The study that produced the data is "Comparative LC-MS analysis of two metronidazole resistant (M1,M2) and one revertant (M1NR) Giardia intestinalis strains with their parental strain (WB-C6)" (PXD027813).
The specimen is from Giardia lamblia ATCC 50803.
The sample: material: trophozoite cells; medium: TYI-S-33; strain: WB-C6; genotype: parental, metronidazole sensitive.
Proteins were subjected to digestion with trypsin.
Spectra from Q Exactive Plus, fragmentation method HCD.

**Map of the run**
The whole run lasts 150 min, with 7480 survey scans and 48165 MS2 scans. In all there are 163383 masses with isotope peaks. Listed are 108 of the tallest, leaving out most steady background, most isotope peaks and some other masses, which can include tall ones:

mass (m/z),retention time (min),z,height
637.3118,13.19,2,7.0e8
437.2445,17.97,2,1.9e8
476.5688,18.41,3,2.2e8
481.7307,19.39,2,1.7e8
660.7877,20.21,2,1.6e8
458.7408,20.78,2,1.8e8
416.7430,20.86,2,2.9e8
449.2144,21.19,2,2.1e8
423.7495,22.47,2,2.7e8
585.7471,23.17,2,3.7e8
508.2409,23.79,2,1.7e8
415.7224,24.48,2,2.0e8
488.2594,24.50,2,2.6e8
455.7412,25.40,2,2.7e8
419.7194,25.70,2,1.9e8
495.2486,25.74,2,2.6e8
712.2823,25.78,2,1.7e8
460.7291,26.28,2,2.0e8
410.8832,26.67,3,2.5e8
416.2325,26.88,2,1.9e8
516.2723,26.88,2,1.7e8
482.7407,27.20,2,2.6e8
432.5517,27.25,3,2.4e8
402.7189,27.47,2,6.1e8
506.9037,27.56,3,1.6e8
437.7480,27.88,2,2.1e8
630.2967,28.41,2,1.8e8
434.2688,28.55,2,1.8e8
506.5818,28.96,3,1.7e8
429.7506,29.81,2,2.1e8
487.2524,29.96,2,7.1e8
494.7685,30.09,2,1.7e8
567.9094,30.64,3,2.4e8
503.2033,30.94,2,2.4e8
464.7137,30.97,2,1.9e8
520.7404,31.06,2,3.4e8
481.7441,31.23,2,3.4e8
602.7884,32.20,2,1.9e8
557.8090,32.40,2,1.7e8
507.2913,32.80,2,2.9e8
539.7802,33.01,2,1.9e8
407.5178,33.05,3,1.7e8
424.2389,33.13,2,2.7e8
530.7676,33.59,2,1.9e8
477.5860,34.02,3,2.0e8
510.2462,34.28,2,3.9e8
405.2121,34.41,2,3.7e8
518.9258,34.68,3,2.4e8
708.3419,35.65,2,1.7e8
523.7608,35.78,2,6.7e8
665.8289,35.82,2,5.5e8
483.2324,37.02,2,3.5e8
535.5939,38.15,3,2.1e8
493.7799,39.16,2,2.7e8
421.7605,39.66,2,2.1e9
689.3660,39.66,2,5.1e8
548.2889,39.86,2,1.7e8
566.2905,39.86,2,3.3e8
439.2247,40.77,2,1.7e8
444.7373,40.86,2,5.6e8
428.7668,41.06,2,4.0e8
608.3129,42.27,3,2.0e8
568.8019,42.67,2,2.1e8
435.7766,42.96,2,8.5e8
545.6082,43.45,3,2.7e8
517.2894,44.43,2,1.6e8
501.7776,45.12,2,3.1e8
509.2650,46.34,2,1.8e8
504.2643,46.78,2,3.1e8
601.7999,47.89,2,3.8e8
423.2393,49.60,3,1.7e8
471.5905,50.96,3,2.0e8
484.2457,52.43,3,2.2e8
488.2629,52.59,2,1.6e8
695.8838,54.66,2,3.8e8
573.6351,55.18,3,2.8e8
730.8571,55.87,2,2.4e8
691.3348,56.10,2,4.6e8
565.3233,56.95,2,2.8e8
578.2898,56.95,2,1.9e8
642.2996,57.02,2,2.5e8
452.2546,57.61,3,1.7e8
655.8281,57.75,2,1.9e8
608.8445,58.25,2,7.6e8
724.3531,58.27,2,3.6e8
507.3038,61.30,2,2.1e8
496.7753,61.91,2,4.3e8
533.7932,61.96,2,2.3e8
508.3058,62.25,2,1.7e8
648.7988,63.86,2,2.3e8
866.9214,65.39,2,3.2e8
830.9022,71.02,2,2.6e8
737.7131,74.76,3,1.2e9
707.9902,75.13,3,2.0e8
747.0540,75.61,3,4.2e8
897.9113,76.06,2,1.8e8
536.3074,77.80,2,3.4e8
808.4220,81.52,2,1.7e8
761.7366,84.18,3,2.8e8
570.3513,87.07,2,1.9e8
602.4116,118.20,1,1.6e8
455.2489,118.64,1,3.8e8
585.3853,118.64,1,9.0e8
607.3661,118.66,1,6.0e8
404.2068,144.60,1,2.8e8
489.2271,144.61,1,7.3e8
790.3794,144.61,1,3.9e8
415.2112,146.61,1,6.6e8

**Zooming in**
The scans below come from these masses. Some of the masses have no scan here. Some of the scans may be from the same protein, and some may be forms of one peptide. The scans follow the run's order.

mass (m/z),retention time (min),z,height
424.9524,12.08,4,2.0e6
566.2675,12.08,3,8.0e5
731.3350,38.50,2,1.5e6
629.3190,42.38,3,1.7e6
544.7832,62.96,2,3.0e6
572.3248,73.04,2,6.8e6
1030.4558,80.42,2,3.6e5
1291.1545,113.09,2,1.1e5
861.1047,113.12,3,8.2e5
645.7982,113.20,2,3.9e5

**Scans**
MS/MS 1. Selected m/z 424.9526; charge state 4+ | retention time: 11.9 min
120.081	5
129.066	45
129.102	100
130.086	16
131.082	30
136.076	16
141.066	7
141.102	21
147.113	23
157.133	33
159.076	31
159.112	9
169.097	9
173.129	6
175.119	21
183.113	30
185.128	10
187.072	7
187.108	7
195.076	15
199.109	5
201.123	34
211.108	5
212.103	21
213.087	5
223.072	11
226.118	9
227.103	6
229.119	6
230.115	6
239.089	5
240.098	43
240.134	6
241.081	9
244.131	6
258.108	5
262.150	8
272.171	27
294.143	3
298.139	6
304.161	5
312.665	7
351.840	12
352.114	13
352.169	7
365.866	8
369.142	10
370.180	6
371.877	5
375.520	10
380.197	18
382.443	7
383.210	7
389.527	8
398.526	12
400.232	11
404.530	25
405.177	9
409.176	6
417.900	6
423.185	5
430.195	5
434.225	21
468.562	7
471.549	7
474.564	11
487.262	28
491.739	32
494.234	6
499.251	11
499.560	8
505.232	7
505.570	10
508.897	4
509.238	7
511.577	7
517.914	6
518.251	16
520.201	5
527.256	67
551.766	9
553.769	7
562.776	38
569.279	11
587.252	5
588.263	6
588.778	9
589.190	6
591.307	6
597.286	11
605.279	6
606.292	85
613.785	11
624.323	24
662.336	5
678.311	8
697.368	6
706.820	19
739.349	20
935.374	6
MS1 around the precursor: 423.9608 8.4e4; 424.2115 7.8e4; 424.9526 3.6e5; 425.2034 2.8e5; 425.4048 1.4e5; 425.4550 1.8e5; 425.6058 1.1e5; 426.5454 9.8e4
Explained peaks: 175.12: y1; 272.17: y2; 400.23: y3; 487.26: y4; 244.13: y4²⁺; 624.32: y5; 312.67: y5²⁺; 739.35: y6; 370.18: y6²⁺; 434.23: y7²⁺; 491.74: y8²⁺; 527.26: y9²⁺; 351.84: y9³⁺; 562.78: y10²⁺; 375.52: y10³⁺; 606.29: y11²⁺; 404.53: y11³⁺; 258.11: b2; 518.25: y9-H2O²⁺; 553.77: y10-H2O²⁺; 597.29: y11-H2O²⁺; 240.10: b2-H2O; 241.08: b2-NH3; 369.14: b3-H2O; 230.12: a2; 430.20: internal-ADKD
Best candidate: EQEVSAADKDHSQPR
Confidence: 99%

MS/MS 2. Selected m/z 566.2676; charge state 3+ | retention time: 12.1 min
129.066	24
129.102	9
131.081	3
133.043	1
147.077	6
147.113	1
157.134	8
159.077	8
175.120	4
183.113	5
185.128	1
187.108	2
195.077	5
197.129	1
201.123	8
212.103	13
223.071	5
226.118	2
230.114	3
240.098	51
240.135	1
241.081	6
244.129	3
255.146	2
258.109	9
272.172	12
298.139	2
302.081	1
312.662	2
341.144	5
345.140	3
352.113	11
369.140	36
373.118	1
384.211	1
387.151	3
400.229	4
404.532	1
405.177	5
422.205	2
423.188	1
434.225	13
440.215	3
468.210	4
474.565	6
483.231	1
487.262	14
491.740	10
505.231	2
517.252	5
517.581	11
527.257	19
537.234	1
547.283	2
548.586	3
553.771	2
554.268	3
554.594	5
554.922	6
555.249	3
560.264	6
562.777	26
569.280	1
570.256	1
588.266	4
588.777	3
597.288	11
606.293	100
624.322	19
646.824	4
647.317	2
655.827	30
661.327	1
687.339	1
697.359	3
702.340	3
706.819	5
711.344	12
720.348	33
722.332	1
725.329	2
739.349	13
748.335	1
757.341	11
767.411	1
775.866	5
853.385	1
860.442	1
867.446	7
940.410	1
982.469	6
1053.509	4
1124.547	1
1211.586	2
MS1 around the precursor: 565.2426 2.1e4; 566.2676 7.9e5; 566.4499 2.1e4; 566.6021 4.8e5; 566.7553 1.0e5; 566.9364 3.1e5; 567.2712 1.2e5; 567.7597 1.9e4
Same neutral mass as scan 1, at another charge and at about the same time. Shared peaks include that scan's y5, y5²⁺, y6, y7²⁺, y8²⁺, y9²⁺, y10²⁺ and y11²⁺.
Explained peaks: 175.12: y1; 272.17: y2; 400.23: y3; 487.26: y4; 624.32: y5; 312.66: y5²⁺; 739.35: y6; 867.45: y7; 434.23: y7²⁺; 982.47: y8; 491.74: y8²⁺; 1053.51: y9; 527.26: y9²⁺; 1124.55: y10; 562.78: y10²⁺; 1211.59: y11; 606.29: y11²⁺; 655.83: y12²⁺; 720.35: y13²⁺; 258.11: b2; 387.15: b3; 255.15: y2-NH3; 483.23: y8-NH3²⁺; 553.77: y10-H2O²⁺; 554.27: y10-NH3²⁺; 597.29: y11-H2O²⁺; 646.82: y12-H2O²⁺; 647.32: y12-NH3²⁺; 711.34: y13-H2O²⁺; 775.87: y14-NH3²⁺; 240.10: b2-H2O; 241.08: b2-NH3; 369.14: b3-H2O; 468.21: b4-H2O; 230.11: a2; 560.26: precursor-H2O³⁺; 131.08: internal-SA-CO; 159.08: internal-SA; 187.11: internal-VS; 226.12: internal-QP; 244.13: internal-DK; 345.14: internal-SAAD
Best candidate: EQEVSAADKDHSQPR
Confidence: 99%

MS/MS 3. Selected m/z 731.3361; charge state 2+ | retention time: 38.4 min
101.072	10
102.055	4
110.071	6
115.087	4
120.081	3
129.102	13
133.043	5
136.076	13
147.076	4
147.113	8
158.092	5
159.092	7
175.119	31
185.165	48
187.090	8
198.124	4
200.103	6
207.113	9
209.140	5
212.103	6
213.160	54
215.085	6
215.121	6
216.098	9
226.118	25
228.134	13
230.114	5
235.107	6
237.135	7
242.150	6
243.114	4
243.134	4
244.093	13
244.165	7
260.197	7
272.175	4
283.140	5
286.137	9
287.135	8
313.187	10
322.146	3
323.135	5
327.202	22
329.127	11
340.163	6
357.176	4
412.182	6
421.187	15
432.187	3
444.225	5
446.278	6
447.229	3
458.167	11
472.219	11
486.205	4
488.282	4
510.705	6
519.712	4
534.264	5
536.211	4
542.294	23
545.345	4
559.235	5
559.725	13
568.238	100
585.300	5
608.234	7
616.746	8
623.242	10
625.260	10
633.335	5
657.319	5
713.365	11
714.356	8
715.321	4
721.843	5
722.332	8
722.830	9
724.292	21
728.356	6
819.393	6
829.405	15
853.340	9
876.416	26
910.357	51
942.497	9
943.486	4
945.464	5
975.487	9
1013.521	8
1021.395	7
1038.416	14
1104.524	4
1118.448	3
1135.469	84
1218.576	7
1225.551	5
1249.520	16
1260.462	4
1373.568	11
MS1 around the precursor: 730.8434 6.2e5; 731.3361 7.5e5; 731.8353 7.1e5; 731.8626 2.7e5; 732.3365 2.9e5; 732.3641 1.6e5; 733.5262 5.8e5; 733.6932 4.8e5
Explained peaks: 175.12: y1; 421.19: y3; 536.21: y4; 623.24: y5; 724.29: y6; 853.34: y7; 910.36: y8; 1038.42: y9; 519.71: y9²⁺; 1135.47: y10; 568.24: y10²⁺; 1249.52: y11; 625.26: y11²⁺; 213.16: b2; 327.20: b3; 158.09: y1-NH3; 1021.40: y9-NH3; 510.71: y9-H2O²⁺; 1118.45: y10-NH3; 559.24: y10-H2O²⁺; 559.73: y10-NH3²⁺; 616.75: y11-NH3²⁺; 185.17: a2; 722.33: precursor-H2O²⁺; 198.12: internal-PQ-CO; 212.10: internal-NP; 226.12: internal-PQ; 228.13: internal-LN; 283.14: internal-PQG; 340.16: internal-NPQ; 412.18: internal-PQGE; 101.07: imm(Q); 102.06: imm(E); 722.83: precursor-H2O²⁺ 13C
Best candidate: VLNPQGETSDMDR
Confidence: 99%
Likely co-fragmented peptide: AYSQALTADPSNPK (2+), giving 147.11: y1; 235.11: b2; 244.17: y2; 542.29: y5; 657.32: y6; 728.36: y7; 829.41: y8; 1013.52: y10

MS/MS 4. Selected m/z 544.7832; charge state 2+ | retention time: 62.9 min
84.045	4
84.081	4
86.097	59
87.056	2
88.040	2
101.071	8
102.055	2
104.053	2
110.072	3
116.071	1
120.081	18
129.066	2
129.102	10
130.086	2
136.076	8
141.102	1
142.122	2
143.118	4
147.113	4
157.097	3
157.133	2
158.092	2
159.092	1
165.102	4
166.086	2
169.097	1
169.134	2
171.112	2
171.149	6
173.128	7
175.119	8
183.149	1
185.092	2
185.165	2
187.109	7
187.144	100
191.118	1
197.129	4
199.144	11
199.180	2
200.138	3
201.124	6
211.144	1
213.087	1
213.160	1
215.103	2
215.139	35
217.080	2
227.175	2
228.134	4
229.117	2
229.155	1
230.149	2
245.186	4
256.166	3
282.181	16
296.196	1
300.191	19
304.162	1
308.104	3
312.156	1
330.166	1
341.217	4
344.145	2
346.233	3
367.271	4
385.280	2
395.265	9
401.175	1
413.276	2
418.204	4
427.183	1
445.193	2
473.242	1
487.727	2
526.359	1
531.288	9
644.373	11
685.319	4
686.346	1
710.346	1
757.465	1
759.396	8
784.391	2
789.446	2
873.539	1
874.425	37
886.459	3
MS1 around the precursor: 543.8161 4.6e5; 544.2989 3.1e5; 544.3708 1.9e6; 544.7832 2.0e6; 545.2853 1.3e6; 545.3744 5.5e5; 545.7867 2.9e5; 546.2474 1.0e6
Explained peaks: 175.12: y1; 304.16: y2; 418.20: y3; 531.29: y4; 644.37: y5; 759.40: y6; 874.43: y7; 215.14: b2; 330.17: b3; 445.19: b4; 158.09: y1-NH3; 401.18: y3-NH3; 197.13: b2-H2O; 312.16: b3-H2O; 427.18: b4-H2O; 187.14: a2; 199.18: internal-IL-CO; 200.14: internal-LN-CO; 201.12: internal-ID-CO; 227.18: internal-IL; 228.13: internal-LN; 229.12: internal-ID; 341.22: internal-ILN; 344.15: internal-IDD; 84.05: imm(E-H2O); 86.10: imm(L/I); 87.06: imm(N); 88.04: imm(D); 102.06: imm(E)
Best candidate: TIDDILNER
Confidence: 99%

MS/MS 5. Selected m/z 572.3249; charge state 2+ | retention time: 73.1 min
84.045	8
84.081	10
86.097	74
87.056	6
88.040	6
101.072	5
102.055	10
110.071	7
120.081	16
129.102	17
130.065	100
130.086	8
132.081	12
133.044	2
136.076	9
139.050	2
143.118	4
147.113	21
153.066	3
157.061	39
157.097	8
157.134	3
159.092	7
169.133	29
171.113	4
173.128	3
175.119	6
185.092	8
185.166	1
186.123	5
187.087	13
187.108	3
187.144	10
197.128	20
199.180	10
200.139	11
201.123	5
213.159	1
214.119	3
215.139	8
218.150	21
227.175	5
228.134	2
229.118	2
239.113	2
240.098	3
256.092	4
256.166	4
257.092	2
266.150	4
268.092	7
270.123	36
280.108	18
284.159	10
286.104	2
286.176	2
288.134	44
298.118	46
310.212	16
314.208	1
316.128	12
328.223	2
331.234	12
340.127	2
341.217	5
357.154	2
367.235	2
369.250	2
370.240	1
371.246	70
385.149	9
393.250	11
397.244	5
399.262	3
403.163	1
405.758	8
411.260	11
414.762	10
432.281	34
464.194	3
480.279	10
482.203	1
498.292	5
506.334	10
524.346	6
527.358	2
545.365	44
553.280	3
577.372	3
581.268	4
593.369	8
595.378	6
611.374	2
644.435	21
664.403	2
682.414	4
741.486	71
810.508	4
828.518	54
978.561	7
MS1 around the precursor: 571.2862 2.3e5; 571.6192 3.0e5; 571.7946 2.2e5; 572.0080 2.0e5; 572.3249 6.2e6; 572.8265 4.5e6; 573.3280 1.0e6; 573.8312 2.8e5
Explained peaks: 147.11: y1; 218.15: y2; 331.23: y3; 432.28: y4; 545.37: y5; 644.44: y6; 741.49: y7; 371.25: y7²⁺; 828.52: y8; 414.76: y8²⁺; 316.13: b2; 403.16: b3; 129.10: y1-H2O; 130.09: y1-NH3; 200.14: y2-H2O; 201.12: y2-NH3; 314.21: y3-NH3; 527.36: y5-H2O; 810.51: y8-H2O; 405.76: y8-H2O²⁺; 298.12: b2-H2O; 385.15: b3-H2O; 482.20: b4-H2O; 581.27: b5-H2O; 102.06: a1; 288.13: a2; 157.10: internal-SP-CO; 169.13: internal-PV-CO; 185.09: internal-SP; 185.17: internal-VL-CO; 187.14: internal-LT-CO; 197.13: internal-PV; 213.16: internal-VL; 215.14: internal-LT; 266.15: internal-SPV-H2O; 284.16: internal-SPV; 286.18: internal-TIA; 310.21: internal-PVL; 328.22: internal-LTI; 397.24: internal-SPVL; 399.26: internal-LTIA; 411.26: internal-PVLT; 524.35: internal-PVLTI; 595.38: internal-PVLTIA; 84.05: imm(E-H2O); 84.08: imm(K-NH3); 86.10: imm(L/I); 159.09: imm(W)
Best candidate: EWSPVLTIAK
Confidence: 99%

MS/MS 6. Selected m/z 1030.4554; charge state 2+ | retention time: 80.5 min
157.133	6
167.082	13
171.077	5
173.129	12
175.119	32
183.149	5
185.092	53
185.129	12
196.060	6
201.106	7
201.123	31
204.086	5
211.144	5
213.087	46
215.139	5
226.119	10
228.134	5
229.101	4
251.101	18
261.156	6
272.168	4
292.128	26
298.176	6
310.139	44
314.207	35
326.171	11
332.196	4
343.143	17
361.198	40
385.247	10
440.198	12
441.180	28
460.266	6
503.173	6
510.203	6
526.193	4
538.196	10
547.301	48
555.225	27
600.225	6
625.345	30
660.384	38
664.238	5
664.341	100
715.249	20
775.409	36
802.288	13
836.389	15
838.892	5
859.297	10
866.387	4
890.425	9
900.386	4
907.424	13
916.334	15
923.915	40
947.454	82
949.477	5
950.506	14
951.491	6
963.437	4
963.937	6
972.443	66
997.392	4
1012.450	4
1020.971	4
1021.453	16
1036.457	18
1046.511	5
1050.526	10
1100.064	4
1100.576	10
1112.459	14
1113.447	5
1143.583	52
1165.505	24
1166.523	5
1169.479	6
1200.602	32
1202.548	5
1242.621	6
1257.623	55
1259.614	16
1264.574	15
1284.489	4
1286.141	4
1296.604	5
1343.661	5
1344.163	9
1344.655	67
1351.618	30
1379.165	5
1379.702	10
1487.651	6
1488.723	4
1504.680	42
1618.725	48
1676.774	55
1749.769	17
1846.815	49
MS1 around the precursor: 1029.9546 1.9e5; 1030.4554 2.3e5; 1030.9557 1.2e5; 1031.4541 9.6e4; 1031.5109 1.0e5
Explained peaks: 175.12: y1; 361.20: y2; 460.27: y3; 547.30: y4; 660.38: y5; 775.41: y6; 890.43: y7; 947.45: y8; 1046.51: y9; 1143.58: y10; 1200.60: y11; 1257.62: y12; 1344.66: y13; 1504.68: y14; 1618.73: y15; 1749.77: y16; 1846.82: y17; 923.92: y17²⁺; 972.44: y18²⁺; 213.09: b2; 310.14: b3; 441.18: b4; 555.23: b5; 715.25: b6; 802.29: b7; 859.30: b8; 916.33: b9; 1112.46: b11; 1169.48: b12; 1284.49: b13; 1487.65: y14-NH3; 866.39: y16-H2O²⁺; 963.44: y18-H2O²⁺; 963.94: y18-NH3²⁺; 292.13: b3-H2O; 538.20: b5-NH3; 185.09: a2; 1021.45: precursor-NH3²⁺; 173.13: internal-IS-CO; 201.11: internal-PM-CO; 201.12: internal-IS; 229.10: internal-PM; 343.14: internal-PMN; 440.20: internal-PPMN; 503.17: internal-PMNC(cam); 600.23: internal-PPMNC(cam)
Best candidate: DPPMNC(cam)SGGPVGDDISVWR isolated at M+1
Confidence: 99%

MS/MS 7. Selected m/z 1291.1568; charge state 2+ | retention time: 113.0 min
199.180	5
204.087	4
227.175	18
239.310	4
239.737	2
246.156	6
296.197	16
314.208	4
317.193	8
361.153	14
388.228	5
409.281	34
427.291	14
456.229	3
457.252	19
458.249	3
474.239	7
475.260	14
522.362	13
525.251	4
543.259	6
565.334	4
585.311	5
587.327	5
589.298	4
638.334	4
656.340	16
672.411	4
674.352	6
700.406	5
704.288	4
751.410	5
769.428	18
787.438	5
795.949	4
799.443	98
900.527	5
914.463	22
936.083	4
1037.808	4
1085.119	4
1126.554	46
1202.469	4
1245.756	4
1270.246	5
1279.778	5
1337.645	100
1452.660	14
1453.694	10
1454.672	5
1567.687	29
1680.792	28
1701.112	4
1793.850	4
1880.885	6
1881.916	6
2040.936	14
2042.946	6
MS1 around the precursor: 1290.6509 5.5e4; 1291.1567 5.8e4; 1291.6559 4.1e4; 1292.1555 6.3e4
Explained peaks: 246.16: y2; 317.19: y3; 388.23: y4; 475.26: y5; 589.30: y6; 799.44: y8; 914.46: y9; 1126.55: y11; 1337.65: y13; 1452.66: y14; 1567.69: y15; 1680.79: y16; 1793.85: y17; 1880.89: y18; 2040.94: y19; 227.18: b2; 427.29: b4; 700.41: b6; 787.44: b7; 900.53: b8; 457.25: y5-H2O; 409.28: b4-H2O; 522.36: b5-H2O; 769.43: b7-H2O; 199.18: a2; 672.41: a6; 296.20: internal-LLS-H2O; 314.21: internal-LLS; 361.15: internal-SIC(cam); 474.24: internal-LSIC(cam)
Best candidate: ILLSIC(cam)SLLDDPNPDDPLNSAAAR isolated at M+1
Confidence: 98%

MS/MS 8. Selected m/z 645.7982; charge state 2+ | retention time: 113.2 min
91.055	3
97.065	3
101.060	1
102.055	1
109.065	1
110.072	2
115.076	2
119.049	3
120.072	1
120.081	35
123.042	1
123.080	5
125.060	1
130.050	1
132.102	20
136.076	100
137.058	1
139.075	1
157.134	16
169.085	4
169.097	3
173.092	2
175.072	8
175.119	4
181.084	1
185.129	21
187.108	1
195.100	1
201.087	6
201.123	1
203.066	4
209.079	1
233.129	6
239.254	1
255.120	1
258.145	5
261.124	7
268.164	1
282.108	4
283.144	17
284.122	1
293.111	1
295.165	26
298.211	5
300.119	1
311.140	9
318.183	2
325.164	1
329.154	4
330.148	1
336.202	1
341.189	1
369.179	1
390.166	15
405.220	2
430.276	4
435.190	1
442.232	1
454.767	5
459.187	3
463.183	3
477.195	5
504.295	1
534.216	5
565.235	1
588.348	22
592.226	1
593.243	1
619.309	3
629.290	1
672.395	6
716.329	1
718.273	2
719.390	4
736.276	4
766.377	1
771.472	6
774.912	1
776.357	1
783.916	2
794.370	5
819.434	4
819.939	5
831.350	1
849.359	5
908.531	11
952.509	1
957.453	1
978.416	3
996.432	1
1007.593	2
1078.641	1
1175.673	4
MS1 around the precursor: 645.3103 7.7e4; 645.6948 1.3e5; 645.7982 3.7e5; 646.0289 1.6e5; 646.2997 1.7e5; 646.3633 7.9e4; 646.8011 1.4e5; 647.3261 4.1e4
Explained peaks: 132.10: y1; 295.17: y2; 442.23: y3; 203.07: b2; 300.12: b3; 463.18: b4; 592.23: b5; 736.28: b7; 849.36: b8; 996.43: b9; 282.11: b3-H2O; 718.27: b7-H2O; 831.35: b8-H2O; 978.42: b9-H2O; 175.07: a2; 435.19: a4; 233.13: internal-PY-CO; 258.15: internal-SGI; 261.12: internal-PY; 283.14: internal-FY-CO; 293.11: internal-YE; 311.14: internal-FY; 318.18: internal-GIF; 390.17: internal-PYE; 477.20: internal-SPYE; 534.22: internal-PYESG; 102.06: imm(E); 120.08: imm(F); 136.08: imm(Y)
Best candidate: DSPYESGIFYL
Confidence: 99%

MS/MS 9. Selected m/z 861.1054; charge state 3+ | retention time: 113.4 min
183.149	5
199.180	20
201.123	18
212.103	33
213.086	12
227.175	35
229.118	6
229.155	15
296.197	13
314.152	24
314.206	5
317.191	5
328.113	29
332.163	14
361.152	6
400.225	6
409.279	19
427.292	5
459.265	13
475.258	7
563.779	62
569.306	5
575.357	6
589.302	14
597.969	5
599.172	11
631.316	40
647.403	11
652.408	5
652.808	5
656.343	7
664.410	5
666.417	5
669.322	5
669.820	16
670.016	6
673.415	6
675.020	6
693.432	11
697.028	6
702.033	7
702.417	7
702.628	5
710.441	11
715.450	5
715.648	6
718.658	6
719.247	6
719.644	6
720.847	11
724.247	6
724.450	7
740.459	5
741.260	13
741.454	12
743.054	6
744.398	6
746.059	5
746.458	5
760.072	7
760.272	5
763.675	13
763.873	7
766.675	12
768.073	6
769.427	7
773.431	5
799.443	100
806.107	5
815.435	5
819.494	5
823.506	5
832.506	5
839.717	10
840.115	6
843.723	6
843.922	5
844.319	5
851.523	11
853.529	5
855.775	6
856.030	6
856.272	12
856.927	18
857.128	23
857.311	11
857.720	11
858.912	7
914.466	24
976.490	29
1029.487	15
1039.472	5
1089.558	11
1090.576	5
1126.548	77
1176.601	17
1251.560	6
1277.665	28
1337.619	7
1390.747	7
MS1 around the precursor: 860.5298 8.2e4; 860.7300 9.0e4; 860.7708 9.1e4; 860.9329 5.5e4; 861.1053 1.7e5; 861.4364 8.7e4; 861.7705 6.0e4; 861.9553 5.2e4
Explained peaks: 317.19: y3; 475.26: y5; 589.30: y6; 799.44: y8; 400.23: y8²⁺; 914.47: y9; 1029.49: y10; 1126.55: y11; 563.78: y11²⁺; 1337.62: y13; 669.32: y13²⁺; 227.18: b2; 427.29: b4; 409.28: b4-H2O; 769.43: b7-H2O; 199.18: a2; 296.20: internal-LLS-H2O; 314.21: internal-LLS; 328.11: internal-DDP; 361.15: internal-SIC(cam); 669.82: y13²⁺ 13C
Best candidate: ILLSIC(cam)SLLDDPNPDDPLNSAAAR isolated at M+1
Confidence: 85%

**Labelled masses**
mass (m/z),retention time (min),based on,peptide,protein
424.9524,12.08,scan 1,EQEVSAADKDHSQPR,PX domain-containing protein (A8B344)
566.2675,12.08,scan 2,EQEVSAADKDHSQPR,PX domain-containing protein (A8B344)
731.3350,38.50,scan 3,VLNPQGETSDMDR,PX domain-containing protein (A8B344)
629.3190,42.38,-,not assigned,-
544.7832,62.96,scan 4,TIDDILNER,PX domain-containing protein (A8B344)
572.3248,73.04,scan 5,EWSPVLTIAK,Ubiquitin-conjugating enzyme E2 (A0A644F7I8)
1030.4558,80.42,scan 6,DPPMNC(cam)SGGPVGDDISVWR isolated at M+1,Ubiquitin-conjugating enzyme E2 (A0A644F7I8)
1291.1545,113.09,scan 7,ILLSIC(cam)SLLDDPNPDDPLNSAAAR isolated at M+1,Ubiquitin-conjugating enzyme E2 (A0A644F7I8)
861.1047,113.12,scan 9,ILLSIC(cam)SLLDDPNPDDPLNSAAAR isolated at M+1,Ubiquitin-conjugating enzyme E2 (A0A644F7I8)
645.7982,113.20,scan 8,DSPYESGIFYL,Ubiquitin-conjugating enzyme E2 (A0A644F7I8)

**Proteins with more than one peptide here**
- Scans 1, 2, 3 and 4: 3 peptides of PX domain-containing protein (GL50803_0016595, A8B344). These scans cover residues 1401-1413, 1430-1444 and 1577-1585 of its 1811 residues.
- Scans 5, 6, 7, 8 and 9: 4 peptides of Ubiquitin-conjugating enzyme E2 (GL50803_0015252, A0A644F7I8). These scans cover residues 33-51, 59-69 and 109-142 of its 166 residues.